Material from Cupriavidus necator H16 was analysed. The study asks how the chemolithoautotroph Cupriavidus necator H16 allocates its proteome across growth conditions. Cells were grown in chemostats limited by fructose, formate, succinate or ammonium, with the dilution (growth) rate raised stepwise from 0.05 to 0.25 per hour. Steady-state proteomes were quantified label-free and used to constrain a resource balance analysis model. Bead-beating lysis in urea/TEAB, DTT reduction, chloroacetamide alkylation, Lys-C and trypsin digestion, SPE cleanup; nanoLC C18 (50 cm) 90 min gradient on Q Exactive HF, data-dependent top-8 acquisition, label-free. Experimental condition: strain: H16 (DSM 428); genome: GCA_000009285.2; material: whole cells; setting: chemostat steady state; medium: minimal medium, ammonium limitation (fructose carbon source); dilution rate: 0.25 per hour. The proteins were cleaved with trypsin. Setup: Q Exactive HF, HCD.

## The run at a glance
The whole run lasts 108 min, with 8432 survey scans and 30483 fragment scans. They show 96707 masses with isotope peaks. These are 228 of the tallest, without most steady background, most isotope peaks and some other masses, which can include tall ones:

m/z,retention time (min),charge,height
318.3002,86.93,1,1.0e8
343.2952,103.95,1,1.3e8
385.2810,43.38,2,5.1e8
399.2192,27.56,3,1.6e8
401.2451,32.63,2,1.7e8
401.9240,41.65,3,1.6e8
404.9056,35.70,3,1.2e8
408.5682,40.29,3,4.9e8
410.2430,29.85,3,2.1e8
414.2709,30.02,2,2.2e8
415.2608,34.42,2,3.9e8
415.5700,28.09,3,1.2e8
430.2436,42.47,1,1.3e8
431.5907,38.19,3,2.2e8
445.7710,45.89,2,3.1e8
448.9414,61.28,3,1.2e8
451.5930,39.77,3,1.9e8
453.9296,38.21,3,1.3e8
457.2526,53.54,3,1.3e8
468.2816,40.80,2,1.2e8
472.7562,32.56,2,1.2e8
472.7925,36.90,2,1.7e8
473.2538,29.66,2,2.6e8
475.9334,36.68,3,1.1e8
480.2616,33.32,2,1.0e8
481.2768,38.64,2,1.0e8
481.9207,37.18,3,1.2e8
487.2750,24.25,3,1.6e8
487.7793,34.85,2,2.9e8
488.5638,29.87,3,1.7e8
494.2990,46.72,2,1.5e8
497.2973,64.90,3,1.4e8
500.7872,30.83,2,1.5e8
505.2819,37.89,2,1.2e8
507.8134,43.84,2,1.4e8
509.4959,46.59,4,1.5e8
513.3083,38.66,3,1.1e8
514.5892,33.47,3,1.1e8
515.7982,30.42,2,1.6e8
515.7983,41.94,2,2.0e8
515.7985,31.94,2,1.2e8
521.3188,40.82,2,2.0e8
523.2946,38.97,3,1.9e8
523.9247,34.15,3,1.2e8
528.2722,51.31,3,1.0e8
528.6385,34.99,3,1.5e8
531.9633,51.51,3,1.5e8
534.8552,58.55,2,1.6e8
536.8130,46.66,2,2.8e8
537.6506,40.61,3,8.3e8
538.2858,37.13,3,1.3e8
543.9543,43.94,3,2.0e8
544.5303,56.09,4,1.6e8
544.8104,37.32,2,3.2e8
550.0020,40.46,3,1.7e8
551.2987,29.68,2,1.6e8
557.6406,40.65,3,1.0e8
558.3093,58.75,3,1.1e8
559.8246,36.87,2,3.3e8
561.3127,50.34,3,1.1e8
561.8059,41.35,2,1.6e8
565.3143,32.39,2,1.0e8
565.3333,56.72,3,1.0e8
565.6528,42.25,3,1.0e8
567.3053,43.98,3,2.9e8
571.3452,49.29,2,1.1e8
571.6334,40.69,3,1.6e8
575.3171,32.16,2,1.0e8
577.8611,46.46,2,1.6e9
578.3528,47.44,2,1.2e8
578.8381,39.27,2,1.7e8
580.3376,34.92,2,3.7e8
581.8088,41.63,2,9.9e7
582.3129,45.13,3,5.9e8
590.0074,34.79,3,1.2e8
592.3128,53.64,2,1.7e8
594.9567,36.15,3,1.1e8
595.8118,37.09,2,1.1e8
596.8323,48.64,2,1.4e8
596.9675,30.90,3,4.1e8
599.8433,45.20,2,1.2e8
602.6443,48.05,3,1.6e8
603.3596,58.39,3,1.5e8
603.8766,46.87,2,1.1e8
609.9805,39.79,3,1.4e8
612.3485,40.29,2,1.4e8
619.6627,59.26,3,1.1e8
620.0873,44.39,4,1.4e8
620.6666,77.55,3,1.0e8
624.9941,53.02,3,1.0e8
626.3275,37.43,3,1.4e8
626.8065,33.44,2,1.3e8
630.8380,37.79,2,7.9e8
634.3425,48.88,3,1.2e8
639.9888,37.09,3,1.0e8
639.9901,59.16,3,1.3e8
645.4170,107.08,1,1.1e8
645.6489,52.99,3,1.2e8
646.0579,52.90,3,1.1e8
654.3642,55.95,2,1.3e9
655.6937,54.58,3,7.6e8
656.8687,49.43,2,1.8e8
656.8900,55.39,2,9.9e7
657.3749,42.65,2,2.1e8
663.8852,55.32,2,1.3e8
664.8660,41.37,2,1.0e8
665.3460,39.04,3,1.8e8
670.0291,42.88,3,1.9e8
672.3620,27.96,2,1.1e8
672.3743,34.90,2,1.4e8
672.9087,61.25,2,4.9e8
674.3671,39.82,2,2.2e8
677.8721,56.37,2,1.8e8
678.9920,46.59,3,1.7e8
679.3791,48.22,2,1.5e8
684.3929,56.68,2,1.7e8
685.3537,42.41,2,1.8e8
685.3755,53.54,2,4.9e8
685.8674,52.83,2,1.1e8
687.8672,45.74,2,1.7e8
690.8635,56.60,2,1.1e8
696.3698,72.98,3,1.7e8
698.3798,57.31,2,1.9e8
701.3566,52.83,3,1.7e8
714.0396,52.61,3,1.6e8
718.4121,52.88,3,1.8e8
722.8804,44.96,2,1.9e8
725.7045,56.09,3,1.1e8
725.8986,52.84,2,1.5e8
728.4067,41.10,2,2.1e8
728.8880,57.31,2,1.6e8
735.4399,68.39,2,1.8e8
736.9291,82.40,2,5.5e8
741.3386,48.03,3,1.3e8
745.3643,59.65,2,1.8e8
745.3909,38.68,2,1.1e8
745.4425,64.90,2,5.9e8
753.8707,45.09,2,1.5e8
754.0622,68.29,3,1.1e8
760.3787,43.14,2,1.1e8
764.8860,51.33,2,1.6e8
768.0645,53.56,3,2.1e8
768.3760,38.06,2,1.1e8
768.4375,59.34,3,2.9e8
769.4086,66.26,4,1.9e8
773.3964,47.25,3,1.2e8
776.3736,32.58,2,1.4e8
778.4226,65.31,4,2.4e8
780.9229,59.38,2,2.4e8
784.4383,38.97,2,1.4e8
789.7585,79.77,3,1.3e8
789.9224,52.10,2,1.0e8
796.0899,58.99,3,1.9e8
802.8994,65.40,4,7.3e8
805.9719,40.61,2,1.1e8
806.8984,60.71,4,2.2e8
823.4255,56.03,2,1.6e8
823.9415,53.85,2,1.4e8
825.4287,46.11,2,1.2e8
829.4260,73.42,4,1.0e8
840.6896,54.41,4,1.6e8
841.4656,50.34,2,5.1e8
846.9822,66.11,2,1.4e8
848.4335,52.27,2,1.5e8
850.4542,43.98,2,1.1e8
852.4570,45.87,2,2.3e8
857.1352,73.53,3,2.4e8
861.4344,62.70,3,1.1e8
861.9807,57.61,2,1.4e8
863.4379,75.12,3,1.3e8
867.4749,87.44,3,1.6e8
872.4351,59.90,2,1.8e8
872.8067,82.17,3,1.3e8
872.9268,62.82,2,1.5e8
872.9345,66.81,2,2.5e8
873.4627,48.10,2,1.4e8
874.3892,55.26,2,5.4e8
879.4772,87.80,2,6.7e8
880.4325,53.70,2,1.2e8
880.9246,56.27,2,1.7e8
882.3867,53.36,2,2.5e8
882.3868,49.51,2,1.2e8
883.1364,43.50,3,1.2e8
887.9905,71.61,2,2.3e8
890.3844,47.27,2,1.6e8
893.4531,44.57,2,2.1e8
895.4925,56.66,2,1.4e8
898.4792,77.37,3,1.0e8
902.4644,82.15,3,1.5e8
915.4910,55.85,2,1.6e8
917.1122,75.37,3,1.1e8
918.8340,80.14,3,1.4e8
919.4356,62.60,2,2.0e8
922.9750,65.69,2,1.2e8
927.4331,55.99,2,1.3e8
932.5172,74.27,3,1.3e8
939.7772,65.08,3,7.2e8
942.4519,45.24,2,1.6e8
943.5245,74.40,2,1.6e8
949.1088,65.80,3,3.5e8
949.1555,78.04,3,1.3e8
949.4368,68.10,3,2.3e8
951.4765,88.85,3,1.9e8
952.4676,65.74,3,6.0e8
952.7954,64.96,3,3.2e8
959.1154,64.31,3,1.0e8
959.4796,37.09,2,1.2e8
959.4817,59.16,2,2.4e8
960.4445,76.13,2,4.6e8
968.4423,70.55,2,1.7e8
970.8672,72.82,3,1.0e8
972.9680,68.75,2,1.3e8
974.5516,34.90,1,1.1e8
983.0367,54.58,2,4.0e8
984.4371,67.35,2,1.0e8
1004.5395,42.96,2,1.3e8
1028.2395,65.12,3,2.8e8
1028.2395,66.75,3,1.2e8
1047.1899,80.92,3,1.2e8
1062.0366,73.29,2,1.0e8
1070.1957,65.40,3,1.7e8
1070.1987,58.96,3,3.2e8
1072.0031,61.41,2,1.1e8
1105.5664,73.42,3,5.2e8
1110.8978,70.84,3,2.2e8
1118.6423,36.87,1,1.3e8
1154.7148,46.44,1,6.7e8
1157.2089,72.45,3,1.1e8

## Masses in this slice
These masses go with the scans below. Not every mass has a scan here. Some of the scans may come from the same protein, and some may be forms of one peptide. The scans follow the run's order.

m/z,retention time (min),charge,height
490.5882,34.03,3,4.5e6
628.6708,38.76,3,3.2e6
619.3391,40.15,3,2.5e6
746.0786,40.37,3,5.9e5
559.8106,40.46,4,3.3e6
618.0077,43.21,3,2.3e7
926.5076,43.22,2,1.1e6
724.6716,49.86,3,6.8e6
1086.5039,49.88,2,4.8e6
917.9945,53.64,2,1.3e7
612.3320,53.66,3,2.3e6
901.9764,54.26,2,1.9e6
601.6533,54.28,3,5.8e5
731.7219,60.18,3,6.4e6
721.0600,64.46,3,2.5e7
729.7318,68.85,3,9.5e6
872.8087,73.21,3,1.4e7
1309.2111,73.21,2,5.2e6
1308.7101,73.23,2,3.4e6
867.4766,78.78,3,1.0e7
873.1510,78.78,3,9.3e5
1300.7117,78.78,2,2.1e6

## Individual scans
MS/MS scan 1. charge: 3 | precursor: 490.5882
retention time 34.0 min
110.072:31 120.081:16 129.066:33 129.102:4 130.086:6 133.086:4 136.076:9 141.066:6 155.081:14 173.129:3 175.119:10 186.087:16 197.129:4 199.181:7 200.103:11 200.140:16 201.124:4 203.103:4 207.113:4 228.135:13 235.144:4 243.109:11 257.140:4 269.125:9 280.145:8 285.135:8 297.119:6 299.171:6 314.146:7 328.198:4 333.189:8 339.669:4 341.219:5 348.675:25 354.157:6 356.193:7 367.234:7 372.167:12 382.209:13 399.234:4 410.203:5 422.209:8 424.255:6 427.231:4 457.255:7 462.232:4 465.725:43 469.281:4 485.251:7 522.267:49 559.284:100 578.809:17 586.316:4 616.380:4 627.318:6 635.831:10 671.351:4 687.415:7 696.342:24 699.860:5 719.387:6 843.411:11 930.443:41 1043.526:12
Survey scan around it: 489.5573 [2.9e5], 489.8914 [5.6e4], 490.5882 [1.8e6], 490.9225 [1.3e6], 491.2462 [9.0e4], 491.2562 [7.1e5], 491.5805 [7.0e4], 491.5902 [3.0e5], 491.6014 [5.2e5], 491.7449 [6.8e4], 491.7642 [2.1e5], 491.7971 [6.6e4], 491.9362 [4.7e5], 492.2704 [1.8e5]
Explained peaks: 175.119: y1 +R, 333.189: y3 +AS, 462.232: y4 +E, 559.284: y5 +P, 280.145: y5(2+), 696.342: y6 +H, 348.675: y6(2+), 843.411: y7 +F, 422.209: y7(2+), 930.443: y8 +S, 465.725: y8(2+), 1043.526: y9 +I, 522.267: y9(2+), 578.809: y10(2+) +I, 635.831: y11(2+) +N, 671.351: y12(2+) +A, 699.860: y13(2+) +G, 129.066: b2 +AG, 200.103: b3 +A, 314.146: b4 +N, 427.231: b5 +I, 339.669: y6-H2O(2+), 627.318: y11-NH3(2+), 297.119: b4-NH3, 410.203: b5-NH3, 399.234: a5, 173.129: internal IS-CO, 186.087: internal AN, 200.140: internal NI-CO, 201.124: internal IS, 228.135: internal NI, 243.109: internal GAN, 257.140: internal FH-CO, 285.135: internal FH, 299.171: internal ANI, 341.219: internal NII, 354.157: internal SFH-H2O, 356.193: internal GANI, 372.167: internal SFH, 485.251: internal ISFH, 110.072: Imm-H, 120.081: Imm-F
Assignment: AGANIISFHPEASR
Match probability: 50%
Competing matches: AGANLISFHPEASR (50%)
Source protein: Ribulose-phosphate 3-epimerase 2 (rpe2, Q04539) (or a close relative)

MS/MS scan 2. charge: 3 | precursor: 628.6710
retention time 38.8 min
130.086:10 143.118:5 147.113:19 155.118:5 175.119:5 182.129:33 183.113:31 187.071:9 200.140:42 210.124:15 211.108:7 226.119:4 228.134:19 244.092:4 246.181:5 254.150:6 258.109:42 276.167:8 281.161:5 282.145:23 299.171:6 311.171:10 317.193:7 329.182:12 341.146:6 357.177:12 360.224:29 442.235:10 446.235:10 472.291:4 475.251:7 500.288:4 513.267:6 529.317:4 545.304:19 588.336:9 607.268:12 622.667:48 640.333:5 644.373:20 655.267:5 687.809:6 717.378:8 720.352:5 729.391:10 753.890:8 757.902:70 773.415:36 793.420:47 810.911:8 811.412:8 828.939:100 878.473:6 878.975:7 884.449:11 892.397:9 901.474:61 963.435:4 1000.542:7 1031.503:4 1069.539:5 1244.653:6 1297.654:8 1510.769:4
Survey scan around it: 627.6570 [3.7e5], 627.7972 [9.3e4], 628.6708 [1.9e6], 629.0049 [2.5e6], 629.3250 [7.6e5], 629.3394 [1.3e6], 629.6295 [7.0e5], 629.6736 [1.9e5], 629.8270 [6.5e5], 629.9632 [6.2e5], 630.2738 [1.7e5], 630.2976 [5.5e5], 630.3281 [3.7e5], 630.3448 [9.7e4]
Explained peaks: 147.113: y1 +K, 246.181: y2 +V, 360.224: y4 +GG, 475.251: y5 +D, 588.336: y6 +I, 717.378: y7 +E, 1244.653: y11, 729.391: y13(2+) +GR, 757.902: y14(2+) +G, 793.420: y15(2+) +A, 828.939: y16(2+) +A, 878.473: y17(2+) +V, 228.134: b2 +QV, 299.171: b3 +A, 130.086: y1-NH3, 1031.503: y9-NH3, 210.124: b2-H2O, 211.108: b2-NH3, 281.161: b3-H2O, 282.145: b3-NH3, 753.890: b14-H2O(2+), 810.911: b16-H2O(2+), 200.140: a2, 622.667: prec-H2O(3+), 811.412: b16-H2O(2+) iso1, 878.975: y17(2+) iso1
Assignment: QVAAGGRPVW(+31.99)LEIDGGVK
Match probability: 85%
Source protein: Ribulose-phosphate 3-epimerase 2 (rpe2, Q04539)

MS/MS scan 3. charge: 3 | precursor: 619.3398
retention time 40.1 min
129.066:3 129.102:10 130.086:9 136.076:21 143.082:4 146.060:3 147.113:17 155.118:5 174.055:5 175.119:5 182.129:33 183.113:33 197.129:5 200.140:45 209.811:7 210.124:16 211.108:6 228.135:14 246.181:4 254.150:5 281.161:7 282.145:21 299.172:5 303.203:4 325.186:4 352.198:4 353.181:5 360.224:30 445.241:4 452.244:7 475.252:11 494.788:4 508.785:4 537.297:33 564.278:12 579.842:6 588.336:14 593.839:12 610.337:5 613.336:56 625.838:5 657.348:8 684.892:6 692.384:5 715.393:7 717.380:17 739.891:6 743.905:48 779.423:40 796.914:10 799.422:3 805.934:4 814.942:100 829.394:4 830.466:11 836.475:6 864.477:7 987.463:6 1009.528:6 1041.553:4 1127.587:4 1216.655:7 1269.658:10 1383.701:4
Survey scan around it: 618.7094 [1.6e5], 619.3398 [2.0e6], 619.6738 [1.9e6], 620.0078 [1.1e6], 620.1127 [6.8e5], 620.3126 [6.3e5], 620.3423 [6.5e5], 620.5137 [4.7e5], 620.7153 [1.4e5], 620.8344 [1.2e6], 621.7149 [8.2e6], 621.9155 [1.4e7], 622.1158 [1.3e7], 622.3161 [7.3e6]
Compared with scan 2, the neutral mass is about 27.99 Da lighter. The peaks in common include that scan's b2, b3, y1, y2, y4, y5, y6 and y7. Moved by the same mass, divided by the ion's charge: scan 2's y11 to 1216.655, y13(2+) to 715.393, y14(2+) to 743.905, y15(2+) to 779.423, y16(2+) to 814.942.
Explained peaks: 147.113: y1 +K, 246.181: y2 +V, 303.203: y3 +G, 360.224: y4 +G, 475.252: y5 +D, 588.336: y6 +I, 717.380: y7 +E, 830.466: y8 +L, 1216.655: y11 +PVW(+3.99), 715.393: y13(2+) +GR, 743.905: y14(2+) +G, 779.423: y15(2+) +A, 814.942: y16(2+) +A, 864.477: y17(2+) +V, 228.135: b2 +QV, 299.172: b3 +A, 836.475: b9, 129.102: y1-H2O, 130.086: y1-NH3, 210.124: b2-H2O, 211.108: b2-NH3, 281.161: b3-H2O, 282.145: b3-NH3, 352.198: b4-H2O, 353.181: b4-NH3, 1009.528: b10-NH3, 625.838: b12-H2O(2+), 739.891: b14-H2O(2+), 796.914: b16-H2O(2+), 200.140: a2, 613.336: prec-H2O(3+), 129.066: internal AG, 143.082: internal AA, 197.129: internal PV
Assignment: QVAAGGRPVW(+3.99)LEIDGGVK
Match probability: 90%
Source protein: Ribulose-phosphate 3-epimerase 2 (rpe2, Q04539)

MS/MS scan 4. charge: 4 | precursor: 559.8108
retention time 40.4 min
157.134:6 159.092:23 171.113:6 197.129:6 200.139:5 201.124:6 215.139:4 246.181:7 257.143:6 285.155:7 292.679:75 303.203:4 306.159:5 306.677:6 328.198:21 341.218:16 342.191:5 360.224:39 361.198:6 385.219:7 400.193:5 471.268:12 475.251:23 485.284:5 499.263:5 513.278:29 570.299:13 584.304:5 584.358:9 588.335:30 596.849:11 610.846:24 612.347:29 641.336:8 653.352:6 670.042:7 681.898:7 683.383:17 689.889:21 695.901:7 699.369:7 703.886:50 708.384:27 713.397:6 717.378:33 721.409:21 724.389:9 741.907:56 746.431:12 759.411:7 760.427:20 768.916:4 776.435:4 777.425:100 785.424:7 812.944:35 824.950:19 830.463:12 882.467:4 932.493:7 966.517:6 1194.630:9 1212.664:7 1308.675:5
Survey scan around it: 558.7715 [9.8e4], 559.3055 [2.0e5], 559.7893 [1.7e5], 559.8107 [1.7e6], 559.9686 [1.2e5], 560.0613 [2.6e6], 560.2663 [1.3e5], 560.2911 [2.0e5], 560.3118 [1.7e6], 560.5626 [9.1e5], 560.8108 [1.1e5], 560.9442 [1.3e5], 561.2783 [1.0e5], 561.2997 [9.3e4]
Against scan 2, this peptide measures about 352.22 Da heavier. Shared peaks include scan 2's y2, y4, y5, y6 and y7.
Explained peaks: 246.181: y2 +VK, 303.203: y3 +G, 360.224: y4 +G, 475.251: y5 +D, 588.335: y6 +I, 717.378: y7 +E, 830.463: y8 +L, 1212.664: y11 +PVW, 713.397: y13(2+) +GR, 741.907: y14(2+) +G, 777.425: y15(2+) +A, 812.944: y16(2+) +A, 670.042: y19(3+) +RQV, 708.384: y20(3+) +D, 385.219: b3 +IDR, 513.278: b4 +Q, 257.143: b4(2+), 612.347: b5 +V, 306.677: b5(2+), 683.383: b6 +A, 342.191: b6(2+), 610.846: b12(2+), 703.886: b13(2+) +W, 760.427: b14(2+) +L, 824.950: b15(2+) +E, 699.369: y7-H2O, 768.916: y15-NH3(2+), 201.124: a2, 485.284: a4, 171.113: internal VA, 197.129: internal PV, 400.193: internal DRQ, 499.263: internal DRQV, 159.092: Imm-W
Assignment: IDRQVAAGGRPVWLEIDGGVK
Match probability: 99%
Source protein: Ribulose-phosphate 3-epimerase 2 (rpe2, Q04539)

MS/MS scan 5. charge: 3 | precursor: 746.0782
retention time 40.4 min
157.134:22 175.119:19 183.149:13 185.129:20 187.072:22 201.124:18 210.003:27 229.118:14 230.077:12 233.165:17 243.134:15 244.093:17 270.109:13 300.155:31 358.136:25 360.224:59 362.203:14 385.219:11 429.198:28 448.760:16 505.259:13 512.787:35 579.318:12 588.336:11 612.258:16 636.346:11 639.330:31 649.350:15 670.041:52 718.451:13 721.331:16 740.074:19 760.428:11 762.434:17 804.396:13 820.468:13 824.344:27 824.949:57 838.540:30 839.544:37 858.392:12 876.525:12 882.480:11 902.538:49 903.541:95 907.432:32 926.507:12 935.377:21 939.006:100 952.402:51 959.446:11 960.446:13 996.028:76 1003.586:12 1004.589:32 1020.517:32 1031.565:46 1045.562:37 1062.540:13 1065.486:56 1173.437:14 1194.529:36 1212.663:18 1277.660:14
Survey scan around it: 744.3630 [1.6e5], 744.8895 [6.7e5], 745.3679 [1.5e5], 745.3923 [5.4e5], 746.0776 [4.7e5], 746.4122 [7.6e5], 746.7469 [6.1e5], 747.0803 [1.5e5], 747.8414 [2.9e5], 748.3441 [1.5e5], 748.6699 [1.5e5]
The same neutral mass as scan 4, in a different charge state and at about the same time. The peaks in common include scan 4's b3, b14(2+), b15(2+), y4, y6, y11 and y19(3+).
Explained peaks: 360.224: y4, 588.336: y6 +ID, 1212.663: y11, 926.507: y18(2+), 670.041: y19(3+) +R, 229.118: b2 +ID, 385.219: b3 +R, 512.787: b10(2+), 760.428: b14(2+), 824.949: b15(2+) +E, 939.006: b17(2+) +ID, 996.028: b19(2+) +GG, 1045.562: b20(2+) +V, 201.124: a2, 740.074: prec-H2O(3+), 230.077: internal DGG
Assignment: IDRQVAAGGRPVWLEIDGGVK
Match probability: 90%
Source protein: Ribulose-phosphate 3-epimerase 2 (rpe2, Q04539)
Probable co-eluting peptide: GANDQTPIIM(+15.99)LTAK, 2+, precursor 744.89. Ions: 358.136: b4, 579.318: y5, 902.538: y8, 1003.586: y9

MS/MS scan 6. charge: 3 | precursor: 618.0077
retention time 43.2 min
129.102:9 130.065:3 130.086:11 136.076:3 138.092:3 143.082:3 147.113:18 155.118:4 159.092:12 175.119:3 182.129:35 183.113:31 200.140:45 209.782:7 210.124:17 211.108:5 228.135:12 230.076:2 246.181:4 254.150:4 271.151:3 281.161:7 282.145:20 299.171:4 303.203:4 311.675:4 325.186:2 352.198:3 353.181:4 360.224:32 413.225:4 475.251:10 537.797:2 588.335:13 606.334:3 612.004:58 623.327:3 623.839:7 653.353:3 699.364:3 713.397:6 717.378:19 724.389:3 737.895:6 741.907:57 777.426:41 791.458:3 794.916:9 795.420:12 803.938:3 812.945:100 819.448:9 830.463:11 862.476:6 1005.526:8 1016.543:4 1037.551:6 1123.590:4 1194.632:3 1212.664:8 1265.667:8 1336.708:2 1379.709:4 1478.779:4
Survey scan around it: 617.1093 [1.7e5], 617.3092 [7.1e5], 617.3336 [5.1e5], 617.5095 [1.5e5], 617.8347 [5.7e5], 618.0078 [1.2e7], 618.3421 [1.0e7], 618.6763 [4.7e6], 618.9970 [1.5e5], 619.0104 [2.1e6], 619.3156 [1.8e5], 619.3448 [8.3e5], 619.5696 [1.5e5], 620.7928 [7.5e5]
Relative to scan 3, this peptide measures about 4.00 Da lighter. Shared peaks include that scan's y1, y2, y3, y4, y5, y6, y7 and y8. Shifted by that mass, divided by the ion's charge: that scan's y11 to 1212.664, y13(2+) to 713.397, y14(2+) to 741.907, y15(2+) to 777.426, y16(2+) to 812.945.
Explained peaks: 147.113: y1 +K, 246.181: y2 +V, 303.203: y3 +G, 360.224: y4 +G, 475.251: y5 +D, 588.335: y6 +I, 717.378: y7 +E, 830.463: y8 +L, 1016.543: y9 +W, 1212.664: y11 +PV, 713.397: y13(2+) +GR, 741.907: y14(2+) +G, 777.426: y15(2+) +A, 812.945: y16(2+) +A, 862.476: y17(2+) +V, 228.135: b2 +QV, 299.171: b3 +A, 129.102: y1-H2O, 130.086: y1-NH3, 699.364: y7-H2O, 803.938: y16-H2O(2+), 210.124: b2-H2O, 211.108: b2-NH3, 281.161: b3-H2O, 282.145: b3-NH3, 352.198: b4-H2O, 353.181: b4-NH3, 623.327: b7-NH3, 311.675: b7-H2O(2+), 819.448: b9-NH3, 1005.526: b10-NH3, 623.839: b12-H2O(2+), 737.895: b14-H2O(2+), 794.916: b16-H2O(2+), 200.140: a2, 612.004: prec-H2O(3+), 143.082: internal AA, 230.076: internal DGG, 271.151: internal GGR, 159.092: Imm-W, 795.420: b16-H2O(2+) iso1
Assignment: QVAAGGRPVWLEIDGGVK
Match probability: 99%
Source protein: Ribulose-phosphate 3-epimerase 2 (rpe2, Q04539)

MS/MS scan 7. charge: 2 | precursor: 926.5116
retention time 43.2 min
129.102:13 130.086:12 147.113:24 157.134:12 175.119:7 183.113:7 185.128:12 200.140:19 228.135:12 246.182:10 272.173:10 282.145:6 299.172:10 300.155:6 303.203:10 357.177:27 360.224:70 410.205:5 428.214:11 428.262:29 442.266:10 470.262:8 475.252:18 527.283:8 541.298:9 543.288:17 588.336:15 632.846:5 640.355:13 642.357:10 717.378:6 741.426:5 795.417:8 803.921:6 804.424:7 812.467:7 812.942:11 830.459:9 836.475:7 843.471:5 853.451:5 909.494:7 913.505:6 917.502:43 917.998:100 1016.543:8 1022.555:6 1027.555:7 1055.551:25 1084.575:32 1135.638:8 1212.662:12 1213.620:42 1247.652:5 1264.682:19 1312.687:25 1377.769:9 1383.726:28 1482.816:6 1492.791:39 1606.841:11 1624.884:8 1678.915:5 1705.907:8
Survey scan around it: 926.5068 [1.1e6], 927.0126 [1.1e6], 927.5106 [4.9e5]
Same neutral mass as scan 6, in a different charge state and at about the same time. Recurring here: that scan's y4, y5, y6, y7, y8, y9, y11 and y16(2+).
Explained peaks: 147.113: y1 +K, 246.182: y2 +V, 303.203: y3 +G, 360.224: y4 +G, 475.252: y5 +D, 588.336: y6 +I, 717.378: y7 +E, 830.459: y8 +L, 1016.543: y9 +W, 1212.662: y11 +PV, 1482.816: y14 +GGR, 1624.884: y16 +AA, 812.942: y16(2+), 228.135: b2 +QV, 299.172: b3 +A, 640.355: b7, 836.475: b9 +PV, 1022.555: b10 +W, 1135.638: b11 +L, 1264.682: b12 +E, 632.846: b12(2+), 1377.769: b13 +I, 1492.791: b14 +D, 1606.841: b16 +GG, 803.921: b16(2+), 1705.907: b17 +V, 853.451: b17(2+), 129.102: y1-H2O, 130.086: y1-NH3, 804.424: y16-NH3(2+), 282.145: b3-NH3, 410.205: b5-NH3, 1247.652: b12-NH3, 200.140: a2, 917.502: prec-H2O(2+), 917.998: prec-NH3(2+)
Assignment: QVAAGGRPVWLEIDGGVK
Match probability: 99%
Source protein: Ribulose-phosphate 3-epimerase 2 (rpe2, Q04539)

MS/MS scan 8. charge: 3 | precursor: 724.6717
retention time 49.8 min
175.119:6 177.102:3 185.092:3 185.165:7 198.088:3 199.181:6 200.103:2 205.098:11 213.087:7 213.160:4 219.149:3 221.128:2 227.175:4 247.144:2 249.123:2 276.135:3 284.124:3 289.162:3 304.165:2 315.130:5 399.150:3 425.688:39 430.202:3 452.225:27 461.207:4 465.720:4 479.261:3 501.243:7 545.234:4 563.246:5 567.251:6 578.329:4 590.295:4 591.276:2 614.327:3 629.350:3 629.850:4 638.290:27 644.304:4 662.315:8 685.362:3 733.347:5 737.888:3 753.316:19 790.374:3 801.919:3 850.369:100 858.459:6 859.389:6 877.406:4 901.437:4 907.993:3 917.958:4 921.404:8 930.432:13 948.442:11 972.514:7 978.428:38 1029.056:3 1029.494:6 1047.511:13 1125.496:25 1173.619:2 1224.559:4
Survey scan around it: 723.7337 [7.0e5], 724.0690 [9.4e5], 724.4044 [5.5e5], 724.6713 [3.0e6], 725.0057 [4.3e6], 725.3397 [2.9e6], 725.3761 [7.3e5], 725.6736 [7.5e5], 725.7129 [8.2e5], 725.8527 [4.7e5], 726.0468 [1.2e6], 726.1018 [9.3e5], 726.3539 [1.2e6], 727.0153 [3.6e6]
Explained peaks: 175.119: y1 +R, 452.225: y4 +GGY, 567.251: y5 +D, 638.290: y6 +A, 753.316: y7 +D, 850.369: y8 +P, 425.688: y8(2+), 921.404: y9 +A, 461.207: y9(2+), 978.428: y10 +G, 1125.496: y11 +F, 1224.559: y12 +V, 200.103: b3 +AGA, 315.130: b4 +D, 563.246: b6 +TF, 662.315: b7 +V, 733.347: b8 +A, 790.374: b9 +G, 877.406: b10 +S, 948.442: b11 +A, 1047.511: b12 +V, 545.234: b6-H2O, 644.304: b7-H2O, 859.389: b10-H2O, 930.432: b11-H2O, 1029.494: b12-H2O, 177.102: internal FG-CO, 185.092: internal PD-CO, 205.098: internal FG, 213.087: internal PD, 219.149: internal FV-CO, 221.128: internal TF-CO, 247.144: internal FV, 249.123: internal TF, 276.135: internal FGA, 284.124: internal APD, 304.165: internal VFG, 399.150: internal PDAD
Assignment: AGADTFVAGSAVFGAPDADGGYR
Match probability: 99%
Source protein: Ribulose-phosphate 3-epimerase 2 (rpe2, Q04539)
Probable co-eluting peptide: AKEELIEFGGVVSEALPDNR, 3+, precursor 725.04. Ions: 289.162: y2, 501.243: y4, 614.327: y5, 685.362: y6, 901.437: y8, 1173.619: b11

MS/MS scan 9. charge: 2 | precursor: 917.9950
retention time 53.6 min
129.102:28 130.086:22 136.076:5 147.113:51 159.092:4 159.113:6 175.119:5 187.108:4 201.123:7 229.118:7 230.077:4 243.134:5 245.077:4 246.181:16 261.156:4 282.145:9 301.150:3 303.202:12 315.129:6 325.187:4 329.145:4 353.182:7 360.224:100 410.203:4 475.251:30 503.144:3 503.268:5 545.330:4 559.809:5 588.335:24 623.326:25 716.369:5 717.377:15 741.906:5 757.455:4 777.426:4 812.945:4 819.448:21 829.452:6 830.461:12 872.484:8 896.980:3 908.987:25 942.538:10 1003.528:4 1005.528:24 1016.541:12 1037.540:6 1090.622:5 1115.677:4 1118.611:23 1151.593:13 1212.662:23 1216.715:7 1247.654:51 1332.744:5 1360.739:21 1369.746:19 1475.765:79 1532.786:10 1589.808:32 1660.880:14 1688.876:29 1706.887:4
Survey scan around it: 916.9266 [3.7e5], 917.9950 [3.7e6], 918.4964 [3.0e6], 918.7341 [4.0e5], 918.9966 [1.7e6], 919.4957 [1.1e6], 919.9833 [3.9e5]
Compared with scan 6, the neutral mass is about 17.03 Da lighter. The peaks in common include that scan's y6, y7, y8, y9, y11, y14(2+), y15(2+) and y16(2+). Moved by the same mass: scan 6's b3 to 282.145.
Explained peaks: 147.113: y1 +K, 246.181: y2 +V, 303.202: y3 +G, 360.224: y4 +G, 475.251: y5 +D, 588.335: y6 +I, 717.377: y7 +E, 830.461: y8 +L, 1016.541: y9 +W, 1212.662: y11 +PV, 741.906: y14(2+) +GGR, 777.426: y15(2+) +A, 812.945: y16(2+) +A, 282.145: b3 +(-17.03)-QVA, 353.182: b4 +A, 410.203: b5 +G, 623.326: b7 +GR, 819.448: b9 +PV, 1005.528: b10 +W, 503.268: b10(2+), 1118.611: b11 +L, 559.809: b11(2+), 1247.654: b12 +E, 1360.739: b13 +I, 1475.765: b14 +D, 1532.786: b15 +G, 1589.808: b16 +G, 1688.876: b17 +V, 129.102: y1-H2O, 130.086: y1-NH3, 325.187: a4, 1090.622: a11, 1332.744: a13, 1660.880: a17, 908.987: prec-H2O(2+), 201.123: internal ID-CO, 229.118: internal ID, 230.077: internal DGG, 243.134: internal LE, 329.145: internal DGGV, 159.092: Imm-W
Assignment: (-17.03)-QVAAGGRPVWLEIDGGVK
Match probability: 99%
Source protein: Ribulose-phosphate 3-epimerase 2 (rpe2, Q04539)

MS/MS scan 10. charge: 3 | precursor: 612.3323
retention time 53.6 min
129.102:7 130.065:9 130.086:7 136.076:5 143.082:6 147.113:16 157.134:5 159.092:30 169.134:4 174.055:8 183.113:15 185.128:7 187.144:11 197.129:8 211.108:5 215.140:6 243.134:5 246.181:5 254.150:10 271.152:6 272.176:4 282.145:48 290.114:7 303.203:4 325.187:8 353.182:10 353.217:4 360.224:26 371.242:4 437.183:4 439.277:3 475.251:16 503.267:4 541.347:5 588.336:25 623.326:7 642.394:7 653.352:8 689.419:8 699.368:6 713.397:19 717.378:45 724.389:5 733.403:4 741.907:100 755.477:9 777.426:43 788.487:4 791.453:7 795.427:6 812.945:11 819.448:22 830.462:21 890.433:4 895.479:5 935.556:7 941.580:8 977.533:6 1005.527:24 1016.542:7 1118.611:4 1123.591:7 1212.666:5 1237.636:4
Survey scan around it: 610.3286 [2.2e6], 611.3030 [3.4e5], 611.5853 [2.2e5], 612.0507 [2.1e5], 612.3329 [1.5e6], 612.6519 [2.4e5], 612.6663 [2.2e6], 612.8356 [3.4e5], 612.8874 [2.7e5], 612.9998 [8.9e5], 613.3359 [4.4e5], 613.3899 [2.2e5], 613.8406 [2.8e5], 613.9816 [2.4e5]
The same neutral mass as scan 9, at another charge and at about the same time. The peaks in common include scan 9's y6, y7, y8, y9, y11, y14(2+), y15(2+) and y16(2+).
Explained peaks: 147.113: y1 +K, 246.181: y2 +V, 303.203: y3 +G, 360.224: y4 +G, 475.251: y5 +D, 588.336: y6 +I, 717.378: y7 +E, 830.462: y8 +L, 1016.542: y9 +W, 1212.666: y11 +PV, 713.397: y13(2+) +GR, 741.907: y14(2+) +G, 777.426: y15(2+) +A, 812.945: y16(2+) +A, 211.108: b2 +(-17.03)-QV, 282.145: b3 +A, 353.182: b4 +A, 623.326: b7 +GGR, 819.448: b9 +PV, 1005.527: b10 +W, 503.267: b10(2+), 1118.611: b11 +L, 129.102: y1-H2O, 130.086: y1-NH3, 699.368: y7-H2O, 183.113: a2, 254.150: a3, 325.187: a4, 791.453: a9, 977.533: a10, 143.082: internal AA, 169.134: internal PV-CO, 197.129: internal PV, 215.140: internal LE-CO, 243.134: internal LE, 271.152: internal GGR, 159.092: Imm-W
Assignment: (-17.03)-QVAAGGRPVWLEIDGGVK
Match probability: 99%
Source protein: Ribulose-phosphate 3-epimerase 2 (rpe2, Q04539)

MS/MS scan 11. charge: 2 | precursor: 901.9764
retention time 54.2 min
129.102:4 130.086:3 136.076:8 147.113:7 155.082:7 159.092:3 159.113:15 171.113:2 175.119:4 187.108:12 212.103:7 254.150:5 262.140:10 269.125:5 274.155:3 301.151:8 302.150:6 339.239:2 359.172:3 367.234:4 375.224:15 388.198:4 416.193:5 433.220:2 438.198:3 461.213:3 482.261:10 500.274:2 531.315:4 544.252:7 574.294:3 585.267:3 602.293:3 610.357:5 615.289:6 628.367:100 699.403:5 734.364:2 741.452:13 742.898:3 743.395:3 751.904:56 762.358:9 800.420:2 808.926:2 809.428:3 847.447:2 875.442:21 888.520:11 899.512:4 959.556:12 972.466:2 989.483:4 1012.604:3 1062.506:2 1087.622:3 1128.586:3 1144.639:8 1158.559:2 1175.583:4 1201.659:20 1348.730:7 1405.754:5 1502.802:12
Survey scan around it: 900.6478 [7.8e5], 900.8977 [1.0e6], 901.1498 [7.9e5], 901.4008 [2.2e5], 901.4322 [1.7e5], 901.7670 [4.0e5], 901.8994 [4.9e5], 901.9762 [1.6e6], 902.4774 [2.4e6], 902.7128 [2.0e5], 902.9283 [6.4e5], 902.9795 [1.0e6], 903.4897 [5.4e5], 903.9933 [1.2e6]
Explained peaks: 147.113: y1 +K, 262.140: y2 +D, 375.224: y3 +L, 531.315: y5 +GV, 628.367: y6 +P, 741.452: y7 +I, 888.520: y8 +F, 959.556: y9 +A, 1087.622: y10 +Q, 1144.639: y11 +G, 1201.659: y12 +G, 1348.730: y13 +F, 1405.754: y14 +G, 1502.802: y15 +P, 751.904: y15(2+), 808.926: y16(2+) +N, 187.108: b2 +SV, 301.151: b3 +N, 602.293: b6 +PGF, 1062.506: b11, 1175.583: b12 +I, 129.102: y1-H2O, 130.086: y1-NH3, 610.357: y6-H2O, 742.898: y15-H2O(2+), 743.395: y15-NH3(2+), 800.420: y16-NH3(2+), 438.198: b5-NH3, 585.267: b6-NH3, 1158.559: b12-NH3, 159.113: a2, 155.082: internal PG, 212.103: internal NP, 254.150: internal PGV, 269.125: internal NPG, 302.150: internal PGF, 359.172: internal PGFG, 367.234: internal IPGV, 416.193: internal NPGF, 482.261: internal PGVLD, 544.252: internal PGFGGQ, 809.428: y16(2+) iso1
Assignment: SVNPGFGGQAFIPGVLDK
Match probability: 99%
Source protein: Ribulose-phosphate 3-epimerase 2 (rpe2, Q04539) (or a close relative)

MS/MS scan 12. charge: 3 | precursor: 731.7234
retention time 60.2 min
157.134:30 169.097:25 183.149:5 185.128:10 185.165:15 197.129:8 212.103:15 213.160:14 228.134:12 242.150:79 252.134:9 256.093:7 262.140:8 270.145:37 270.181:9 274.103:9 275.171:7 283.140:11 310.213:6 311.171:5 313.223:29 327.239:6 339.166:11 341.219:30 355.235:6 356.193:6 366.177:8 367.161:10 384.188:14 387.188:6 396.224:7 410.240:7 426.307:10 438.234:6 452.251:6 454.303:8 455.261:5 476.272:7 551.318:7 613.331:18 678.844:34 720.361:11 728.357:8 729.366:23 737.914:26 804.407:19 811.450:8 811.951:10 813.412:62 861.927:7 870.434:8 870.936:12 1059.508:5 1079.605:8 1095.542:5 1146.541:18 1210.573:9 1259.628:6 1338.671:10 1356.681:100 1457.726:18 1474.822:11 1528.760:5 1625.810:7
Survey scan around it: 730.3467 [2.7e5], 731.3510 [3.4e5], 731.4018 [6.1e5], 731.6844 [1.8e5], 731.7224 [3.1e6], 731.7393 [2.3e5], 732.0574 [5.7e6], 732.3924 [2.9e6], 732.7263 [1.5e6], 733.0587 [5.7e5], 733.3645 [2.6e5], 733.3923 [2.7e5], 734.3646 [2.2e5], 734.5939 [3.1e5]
Explained peaks: 262.140: y2 +DK, 476.272: y4 +TL, 613.331: y5 +H, 728.357: y6 +D, 1059.508: y8 +W(+31.99)L, 1146.541: y9 +S, 1259.628: y10 +L, 1356.681: y11 +P, 678.844: y11(2+), 1457.726: y12 +T, 729.366: y12(2+), 1528.760: y13 +A, 1625.810: y14 +P, 813.412: y14(2+), 870.434: y15(2+) +N, 242.150: b3 +AGL, 341.219: b4 +V, 454.303: b5 +L, 1338.671: y11-H2O, 720.361: y12-H2O(2+), 804.407: y14-H2O(2+), 861.927: y15-NH3(2+), 551.318: b6-NH3, 313.223: a4, 426.307: a5, 169.097: internal PA, 185.165: internal LV-CO, 212.103: internal NP, 213.160: internal LV, 228.134: internal LN, 252.134: internal PAT-H2O, 270.145: internal PAT, 270.181: internal GLV, 283.140: internal NPA, 366.177: internal LDH, 384.188: internal NPAT, 396.224: internal LNPA, 870.936: y15(2+) iso1
Assignment: AGLVLNPATPLSW(+31.99)LDHTLDK
Match probability: 85%
Source protein: Ribulose-phosphate 3-epimerase 2 (rpe2, Q04539)

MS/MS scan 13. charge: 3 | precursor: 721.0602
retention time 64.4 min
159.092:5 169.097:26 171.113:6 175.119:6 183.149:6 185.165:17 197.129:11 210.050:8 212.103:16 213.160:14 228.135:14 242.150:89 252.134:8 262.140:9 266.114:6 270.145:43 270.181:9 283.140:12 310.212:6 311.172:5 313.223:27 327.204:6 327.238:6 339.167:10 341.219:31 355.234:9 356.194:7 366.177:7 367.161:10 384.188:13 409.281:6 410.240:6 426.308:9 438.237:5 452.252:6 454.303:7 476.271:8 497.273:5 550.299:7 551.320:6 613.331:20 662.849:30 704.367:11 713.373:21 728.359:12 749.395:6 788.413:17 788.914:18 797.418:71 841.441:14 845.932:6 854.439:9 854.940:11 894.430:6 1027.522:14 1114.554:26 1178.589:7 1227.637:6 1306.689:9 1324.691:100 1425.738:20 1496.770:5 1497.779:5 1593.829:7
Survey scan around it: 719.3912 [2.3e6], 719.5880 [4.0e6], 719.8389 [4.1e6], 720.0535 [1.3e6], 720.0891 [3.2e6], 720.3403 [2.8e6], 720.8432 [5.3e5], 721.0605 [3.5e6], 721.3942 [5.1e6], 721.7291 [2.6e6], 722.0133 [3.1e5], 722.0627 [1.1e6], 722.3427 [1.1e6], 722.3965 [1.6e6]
Relative to scan 12, this peptide measures about 31.99 Da lighter. Recurring here: that scan's b3, b4, b5, y2, y4, y5 and y6. Shifted by that mass, divided by the ion's charge: that scan's y8 to 1027.522, y9 to 1114.554, y10 to 1227.637, y11 to 1324.691, y11(2+) to 662.849.
Explained peaks: 262.140: y2 +DK, 476.271: y4 +TL, 613.331: y5 +H, 728.359: y6 +D, 841.441: y7 +L, 1027.522: y8 +W, 1114.554: y9 +S, 1227.637: y10 +L, 1324.691: y11 +P, 662.849: y11(2+), 1425.738: y12 +T, 713.373: y12(2+), 1496.770: y13 +A, 1593.829: y14 +P, 797.418: y14(2+), 854.439: y15(2+) +N, 242.150: b3 +AGL, 341.219: b4 +V, 454.303: b5 +L, 1306.689: y11-H2O, 704.367: y12-H2O(2+), 788.413: y14-H2O(2+), 845.932: y15-NH3(2+), 551.320: b6-NH3, 313.223: a4, 426.308: a5, 169.097: internal PA, 171.113: internal GL, 185.165: internal LV-CO, 212.103: internal NP, 213.160: internal LV, 228.135: internal LN, 252.134: internal PAT-H2O, 270.145: internal PAT, 270.181: internal GLV, 283.140: internal NPA, 327.204: internal VLN, 366.177: internal LDH, 384.188: internal NPAT, 159.092: Imm-W, 788.914: y14-H2O(2+) iso1, 854.940: y15(2+) iso1, 1497.779: y13 iso1
Assignment: AGLVLNPATPLSWLDHTLDK
Match probability: 99%
Source protein: Ribulose-phosphate 3-epimerase 2 (rpe2, Q04539)

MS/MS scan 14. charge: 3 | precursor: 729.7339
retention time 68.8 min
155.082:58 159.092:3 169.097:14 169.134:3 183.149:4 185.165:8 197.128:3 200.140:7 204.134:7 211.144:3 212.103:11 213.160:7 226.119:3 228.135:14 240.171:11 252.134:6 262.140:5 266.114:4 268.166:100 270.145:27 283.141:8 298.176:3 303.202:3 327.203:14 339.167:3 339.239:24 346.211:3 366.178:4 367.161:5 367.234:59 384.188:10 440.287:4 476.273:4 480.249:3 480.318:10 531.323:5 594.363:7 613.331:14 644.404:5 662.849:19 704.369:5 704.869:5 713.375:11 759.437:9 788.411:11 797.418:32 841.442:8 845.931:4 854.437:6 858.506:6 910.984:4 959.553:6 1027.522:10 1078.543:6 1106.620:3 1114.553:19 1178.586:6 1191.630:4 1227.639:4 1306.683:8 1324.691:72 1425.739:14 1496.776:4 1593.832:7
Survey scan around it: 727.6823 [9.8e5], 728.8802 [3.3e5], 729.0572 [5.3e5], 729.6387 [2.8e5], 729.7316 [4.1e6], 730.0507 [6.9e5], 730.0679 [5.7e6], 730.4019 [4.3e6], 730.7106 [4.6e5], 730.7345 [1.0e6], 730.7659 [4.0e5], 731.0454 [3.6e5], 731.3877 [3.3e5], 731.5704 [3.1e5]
Relative to scan 13, the neutral mass is about 26.02 Da heavier. The peaks in common include that scan's y11, y11(2+), y12, y12(2+), y13, y14, y14(2+) and y15(2+). Moved by the same mass: that scan's b3 to 268.166, b4 to 367.234, b5 to 480.318.
Explained peaks: 262.140: y2 +DK, 476.273: y4 +TL, 613.331: y5 +H, 841.442: y7 +LD, 1027.522: y8 +W, 1114.553: y9 +S, 1227.639: y10 +L, 1324.691: y11 +P, 662.849: y11(2+), 1425.739: y12 +T, 713.375: y12(2+), 1496.776: y13 +A, 1593.832: y14 +P, 797.418: y14(2+), 854.437: y15(2+) +N, 910.984: y16(2+) +L, 155.082: b2 +(+26.02)-AG, 268.166: b3 +L, 367.234: b4 +V, 480.318: b5 +L, 594.363: b6 +N, 1306.683: y11-H2O, 704.369: y12-H2O(2+), 788.411: y14-H2O(2+), 845.931: y15-NH3(2+), 240.171: a3, 339.239: a4, 169.097: internal PA, 183.149: internal PL-CO, 185.165: internal LV-CO, 200.140: internal LN-CO, 211.144: internal PL, 212.103: internal NP, 213.160: internal LV, 228.135: internal LN, 252.134: internal PAT-H2O, 270.145: internal PAT, 283.141: internal NPA, 298.176: internal PLS, 327.203: internal VLN, 366.178: internal LDH, 384.188: internal NPAT, 440.287: internal LVLN, 159.092: Imm-W, 704.869: y12-H2O(2+) iso1
Assignment: (+26.02)-AGLVLNPATPLSWLDHTLDK
Match probability: 90%
Source protein: Ribulose-phosphate 3-epimerase 2 (rpe2, Q04539)

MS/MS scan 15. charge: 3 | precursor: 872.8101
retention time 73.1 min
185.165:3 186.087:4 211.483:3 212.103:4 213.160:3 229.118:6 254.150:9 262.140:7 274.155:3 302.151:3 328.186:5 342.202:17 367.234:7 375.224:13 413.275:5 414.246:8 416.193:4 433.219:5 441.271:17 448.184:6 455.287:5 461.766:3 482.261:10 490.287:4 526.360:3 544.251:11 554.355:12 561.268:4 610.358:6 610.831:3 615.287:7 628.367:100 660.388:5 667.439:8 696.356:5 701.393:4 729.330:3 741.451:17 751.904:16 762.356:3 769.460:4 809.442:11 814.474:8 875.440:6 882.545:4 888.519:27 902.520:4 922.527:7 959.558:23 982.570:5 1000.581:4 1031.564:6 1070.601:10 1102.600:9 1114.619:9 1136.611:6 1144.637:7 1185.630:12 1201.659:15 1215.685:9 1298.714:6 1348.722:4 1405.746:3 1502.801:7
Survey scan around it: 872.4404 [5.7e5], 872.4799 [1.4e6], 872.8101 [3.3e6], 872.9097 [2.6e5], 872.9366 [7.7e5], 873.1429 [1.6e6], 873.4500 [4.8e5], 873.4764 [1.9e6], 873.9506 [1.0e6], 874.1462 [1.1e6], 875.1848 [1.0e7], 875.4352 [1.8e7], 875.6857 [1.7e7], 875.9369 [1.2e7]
Against scan 11, this peptide measures about 813.47 Da heavier. Shared peaks include scan 11's y8, y9, y11, y12, y13, y14, y15 and y15(2+). Shifted by that mass: that scan's b2 to 1000.581 (b9 here), b3 to 1114.619 (b10 here).
Explained peaks: 262.140: y2 +DK, 375.224: y3 +L, 628.367: y6 +PGV, 741.451: y7 +I, 888.519: y8 +F, 959.558: y9 +A, 1144.637: y11 +GQ, 1201.659: y12 +G, 1348.722: y13 +F, 1405.746: y14 +G, 1502.801: y15 +P, 751.904: y15(2+), 229.118: b2 +LD, 342.202: b3 +L, 441.271: b4 +V, 554.355: b5 +L, 667.439: b6 +L, 814.474: b7 +M(+15.99), 1000.581: b9 +SV, 1114.619: b10 +N, 610.358: y6-H2O, 982.570: b9-H2O, 413.275: a4, 526.360: a5, 185.165: internal LV-CO, 186.087: internal GQ, 212.103: internal NP, 213.160: internal LV, 254.150: internal PGV, 302.151: internal PGF, 328.186: internal DLV, 367.234: internal IPGV, 416.193: internal NPGF, 448.184: internal M(+15.99)SVN, 482.261: internal PGVLD, 544.251: internal PGFGGQ
Assignment: LDLVLLM(+15.99)SVNPGFGGQAFIPGVLDK
Match probability: 99%
Source protein: Ribulose-phosphate 3-epimerase 2 (rpe2, Q04539) (or a close relative)

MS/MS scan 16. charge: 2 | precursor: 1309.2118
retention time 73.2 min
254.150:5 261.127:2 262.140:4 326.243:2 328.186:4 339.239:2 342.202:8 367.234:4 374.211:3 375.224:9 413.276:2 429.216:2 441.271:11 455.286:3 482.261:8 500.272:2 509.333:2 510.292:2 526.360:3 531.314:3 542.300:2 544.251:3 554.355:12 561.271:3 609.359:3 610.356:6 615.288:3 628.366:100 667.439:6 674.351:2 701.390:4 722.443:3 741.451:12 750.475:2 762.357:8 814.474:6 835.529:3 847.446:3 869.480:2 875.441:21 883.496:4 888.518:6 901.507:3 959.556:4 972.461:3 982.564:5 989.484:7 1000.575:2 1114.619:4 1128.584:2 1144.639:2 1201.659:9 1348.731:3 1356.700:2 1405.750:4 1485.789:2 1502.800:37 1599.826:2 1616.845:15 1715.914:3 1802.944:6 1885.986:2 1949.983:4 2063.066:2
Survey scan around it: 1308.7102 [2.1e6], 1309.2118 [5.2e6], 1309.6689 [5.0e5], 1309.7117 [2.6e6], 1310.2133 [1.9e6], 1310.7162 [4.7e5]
Explained peaks: 262.140: y2 +DK, 375.224: y3 +L, 531.314: y5 +GV, 628.366: y6 +P, 741.451: y7 +I, 888.518: y8 +F, 959.556: y9 +A, 1144.639: y11 +GQ, 1201.659: y12 +G, 1348.731: y13 +F, 1405.750: y14 +G, 1502.800: y15 +P, 1616.845: y16 +N, 1715.914: y17 +V, 1802.944: y18 +S, 1949.983: y19 +M(+15.99), 2063.066: y20 +L, 342.202: b3 +LDL, 441.271: b4 +V, 554.355: b5 +L, 667.439: b6 +L, 814.474: b7 +M(+15.99), 901.507: b8 +S, 1000.575: b9 +V, 1114.619: b10 +N, 610.356: y6-H2O, 1599.826: y16-NH3, 1885.986: y19-CH4SO, 750.475: b7-CH4SO, 883.496: b8-H2O, 982.564: b9-H2O, 413.276: a4, 526.360: a5, 254.150: internal PGV, 261.127: internal LM(+15.99), 326.243: internal LVL, 328.186: internal DLV, 367.234: internal IPGV, 374.211: internal LLM(+15.99), 482.261: internal PGVLD, 544.251: internal PGFGGQ
Assignment: LDLVLLM(+15.99)SVNPGFGGQAFIPGVLDK at M+1
Match probability: 99%
Source protein: Ribulose-phosphate 3-epimerase 2 (rpe2, Q04539) (or a close relative)

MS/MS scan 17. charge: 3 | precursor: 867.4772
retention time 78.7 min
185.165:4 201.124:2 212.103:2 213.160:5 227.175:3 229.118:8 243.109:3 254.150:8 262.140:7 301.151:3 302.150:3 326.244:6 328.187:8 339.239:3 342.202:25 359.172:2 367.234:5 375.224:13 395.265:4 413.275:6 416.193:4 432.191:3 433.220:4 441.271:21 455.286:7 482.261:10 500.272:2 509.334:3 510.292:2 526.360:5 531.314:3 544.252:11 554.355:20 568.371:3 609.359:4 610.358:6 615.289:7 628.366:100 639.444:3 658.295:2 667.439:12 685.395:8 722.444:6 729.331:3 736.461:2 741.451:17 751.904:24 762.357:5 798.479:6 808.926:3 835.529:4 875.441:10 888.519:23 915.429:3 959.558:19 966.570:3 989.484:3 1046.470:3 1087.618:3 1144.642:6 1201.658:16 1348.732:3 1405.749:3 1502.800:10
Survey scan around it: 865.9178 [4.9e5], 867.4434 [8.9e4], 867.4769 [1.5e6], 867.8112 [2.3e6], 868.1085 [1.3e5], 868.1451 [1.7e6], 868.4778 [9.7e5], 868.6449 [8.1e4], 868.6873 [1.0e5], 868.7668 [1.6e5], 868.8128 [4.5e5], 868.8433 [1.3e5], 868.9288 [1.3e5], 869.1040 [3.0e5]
Relative to scan 15, the neutral mass is about 16.00 Da lighter. The peaks in common include scan 15's y8, y9, y11, y12, y13, y14, y15 and y15(2+). Moved by the same mass: scan 15's b7 to 798.479.
Explained peaks: 262.140: y2 +DK, 375.224: y3 +L, 531.314: y5 +GV, 628.366: y6 +P, 741.451: y7 +I, 888.519: y8 +F, 959.558: y9 +A, 1087.618: y10 +Q, 1144.642: y11 +G, 1201.658: y12 +G, 1348.732: y13 +F, 1405.749: y14 +G, 1502.800: y15 +P, 751.904: y15(2+), 808.926: y16(2+) +N, 229.118: b2 +LD, 342.202: b3 +L, 441.271: b4 +V, 554.355: b5 +L, 667.439: b6 +L, 798.479: b7 +M, 610.358: y6-H2O, 966.570: b9-H2O, 201.124: a2, 413.275: a4, 526.360: a5, 639.444: a6, 185.165: internal LV-CO, 212.103: internal NP, 213.160: internal LV, 227.175: internal LL, 243.109: internal GGQ, 254.150: internal PGV, 301.151: internal SVN, 302.150: internal PGF, 326.244: internal LVL, 328.187: internal DLV, 359.172: internal PGFG, 367.234: internal IPGV, 416.193: internal NPGF, 432.191: internal MSVN, 482.261: internal PGVLD, 544.252: internal PGFGGQ
Assignment: LDLVLLMSVNPGFGGQAFIPGVLDK
Match probability: 99%
Source protein: Ribulose-phosphate 3-epimerase 2 (rpe2, Q04539) (or a close relative)

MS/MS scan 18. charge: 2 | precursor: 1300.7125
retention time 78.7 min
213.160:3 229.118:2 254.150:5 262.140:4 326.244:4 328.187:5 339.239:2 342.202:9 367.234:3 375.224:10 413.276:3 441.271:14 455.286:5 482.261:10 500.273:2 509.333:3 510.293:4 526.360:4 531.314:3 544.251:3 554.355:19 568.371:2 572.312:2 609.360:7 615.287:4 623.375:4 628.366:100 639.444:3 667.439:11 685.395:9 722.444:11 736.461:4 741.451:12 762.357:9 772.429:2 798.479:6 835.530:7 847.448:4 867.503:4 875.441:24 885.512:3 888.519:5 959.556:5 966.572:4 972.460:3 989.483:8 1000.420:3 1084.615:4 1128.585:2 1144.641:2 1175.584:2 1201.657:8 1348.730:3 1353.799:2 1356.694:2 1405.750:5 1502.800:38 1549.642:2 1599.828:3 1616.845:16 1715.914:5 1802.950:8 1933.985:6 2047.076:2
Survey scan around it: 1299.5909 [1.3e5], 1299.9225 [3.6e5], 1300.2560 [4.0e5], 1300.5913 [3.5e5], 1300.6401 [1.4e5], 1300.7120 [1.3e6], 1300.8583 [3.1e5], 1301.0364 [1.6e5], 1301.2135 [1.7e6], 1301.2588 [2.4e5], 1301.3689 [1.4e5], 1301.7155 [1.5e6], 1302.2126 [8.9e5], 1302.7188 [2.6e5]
Same neutral mass as scan 17, in a different charge state and at about the same time. Shared peaks include scan 17's y7, y8, y9, y11, y12, y13, y14 and y15.
Explained peaks: 262.140: y2 +DK, 375.224: y3 +L, 531.314: y5 +GV, 628.366: y6 +P, 741.451: y7 +I, 888.519: y8 +F, 959.556: y9 +A, 1144.641: y11 +GQ, 1201.657: y12 +G, 1348.730: y13 +F, 1405.750: y14 +G, 1502.800: y15 +P, 1616.845: y16 +N, 1715.914: y17 +V, 1802.950: y18 +S, 1933.985: y19 +M, 2047.076: y20 +L, 229.118: b2 +LD, 342.202: b3 +L, 441.271: b4 +V, 554.355: b5 +L, 667.439: b6 +L, 798.479: b7 +M, 885.512: b8 +S, 1599.828: y16-NH3, 867.503: b8-H2O, 966.572: b9-H2O, 413.276: a4, 526.360: a5, 639.444: a6, 213.160: internal LV, 254.150: internal PGV, 326.244: internal LVL, 328.187: internal DLV, 367.234: internal IPGV, 482.261: internal PGVLD, 544.251: internal PGFGGQ
Assignment: LDLVLLMSVNPGFGGQAFIPGVLDK
Match probability: 99%
Source protein: Ribulose-phosphate 3-epimerase 2 (rpe2, Q04539) (or a close relative)

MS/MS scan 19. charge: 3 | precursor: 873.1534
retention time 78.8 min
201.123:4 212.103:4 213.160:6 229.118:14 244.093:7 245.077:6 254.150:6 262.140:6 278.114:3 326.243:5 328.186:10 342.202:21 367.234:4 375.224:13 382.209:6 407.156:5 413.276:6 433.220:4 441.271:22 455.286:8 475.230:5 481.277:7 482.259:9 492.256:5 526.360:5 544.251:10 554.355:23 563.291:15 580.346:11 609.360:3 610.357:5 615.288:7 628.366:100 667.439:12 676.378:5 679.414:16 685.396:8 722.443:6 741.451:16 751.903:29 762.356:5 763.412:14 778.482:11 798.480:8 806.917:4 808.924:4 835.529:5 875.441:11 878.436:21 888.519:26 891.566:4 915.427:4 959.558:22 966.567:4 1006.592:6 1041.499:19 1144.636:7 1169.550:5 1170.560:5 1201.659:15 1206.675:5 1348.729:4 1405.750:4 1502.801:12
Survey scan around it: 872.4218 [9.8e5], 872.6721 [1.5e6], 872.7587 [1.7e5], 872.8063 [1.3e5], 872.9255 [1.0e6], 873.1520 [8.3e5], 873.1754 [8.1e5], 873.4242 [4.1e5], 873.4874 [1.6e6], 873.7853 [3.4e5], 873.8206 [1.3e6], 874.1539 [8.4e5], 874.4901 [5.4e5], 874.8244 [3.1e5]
Explained peaks: 262.140: y2 +DK, 375.224: y3 +L, 628.366: y6 +PGV, 741.451: y7 +I, 888.519: y8 +F, 959.558: y9 +A, 1144.636: y11 +GQ, 1201.659: y12 +G, 1348.729: y13 +F, 1405.750: y14 +G, 1502.801: y15 +P, 751.903: y15(2+), 808.924: y16(2+) +N, 229.118: b2 +LD, 342.202: b3 +L, 441.271: b4 +V, 554.355: b5 +L, 667.439: b6 +L, 610.357: y6-H2O, 201.123: a2, 413.276: a4, 526.360: a5, 212.103: internal NP, 213.160: internal LV, 254.150: internal PGV, 326.243: internal LVL, 328.186: internal DLV, 367.234: internal IPGV, 482.259: internal PGVLD, 544.251: internal PGFGGQ
Assignment: LDLVLLM(+15.99)SVNPGFGGQAFIPGVLDK at M+1
Match probability: 90%
Source protein: Ribulose-phosphate 3-epimerase 2 (rpe2, Q04539) (or a close relative)

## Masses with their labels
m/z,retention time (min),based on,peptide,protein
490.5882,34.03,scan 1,AGANIISFHPEASR (I or L uncertain),rpe2 (or a close relative)
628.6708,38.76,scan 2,QVAAGGRPVW(+31.99)LEIDGGVK,rpe2
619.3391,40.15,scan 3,QVAAGGRPVW(+3.99)LEIDGGVK,rpe2
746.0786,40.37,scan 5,IDRQVAAGGRPVWLEIDGGVK,rpe2
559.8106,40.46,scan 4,IDRQVAAGGRPVWLEIDGGVK,rpe2
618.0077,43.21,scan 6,QVAAGGRPVWLEIDGGVK,rpe2
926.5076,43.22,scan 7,QVAAGGRPVWLEIDGGVK,rpe2
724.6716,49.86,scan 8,AGADTFVAGSAVFGAPDADGGYR,rpe2
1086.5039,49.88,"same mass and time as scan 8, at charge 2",AGADTFVAGSAVFGAPDADGGYR,rpe2
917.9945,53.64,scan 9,(-17.03)-QVAAGGRPVWLEIDGGVK,rpe2
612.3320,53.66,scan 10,(-17.03)-QVAAGGRPVWLEIDGGVK,rpe2
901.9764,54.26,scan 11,SVNPGFGGQAFIPGVLDK,rpe2 (or a close relative)
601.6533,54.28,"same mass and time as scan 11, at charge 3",SVNPGFGGQAFIPGVLDK,rpe2 (or a close relative)
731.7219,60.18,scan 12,AGLVLNPATPLSW(+31.99)LDHTLDK,rpe2
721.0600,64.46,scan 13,AGLVLNPATPLSWLDHTLDK,rpe2
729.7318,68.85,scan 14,(+26.02)-AGLVLNPATPLSWLDHTLDK,rpe2
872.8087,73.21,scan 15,LDLVLLM(+15.99)SVNPGFGGQAFIPGVLDK,rpe2 (or a close relative)
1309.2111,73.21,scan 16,LDLVLLM(+15.99)SVNPGFGGQAFIPGVLDK at M+1,rpe2 (or a close relative)
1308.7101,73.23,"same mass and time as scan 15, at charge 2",LDLVLLM(+15.99)SVNPGFGGQAFIPGVLDK,rpe2 (or a close relative)
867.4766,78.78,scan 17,LDLVLLMSVNPGFGGQAFIPGVLDK,rpe2 (or a close relative)
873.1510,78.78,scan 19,LDLVLLM(+15.99)SVNPGFGGQAFIPGVLDK at M+1,rpe2 (or a close relative)
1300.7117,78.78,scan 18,LDLVLLMSVNPGFGGQAFIPGVLDK,rpe2 (or a close relative)

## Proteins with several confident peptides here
- Scans 1, 2, 3, 4, 5, 6, 7, 8, 9, 10, 11, 12, 13, 14, 15, 16, 17, 18 and 19: 7 peptides of Ribulose-phosphate 3-epimerase 2 (rpe2, Q04539). These scans cover residues 95-108, 124-168, 176-196 and 206-228 of its 241 residues. 3 of the peptides could also come from a close relative.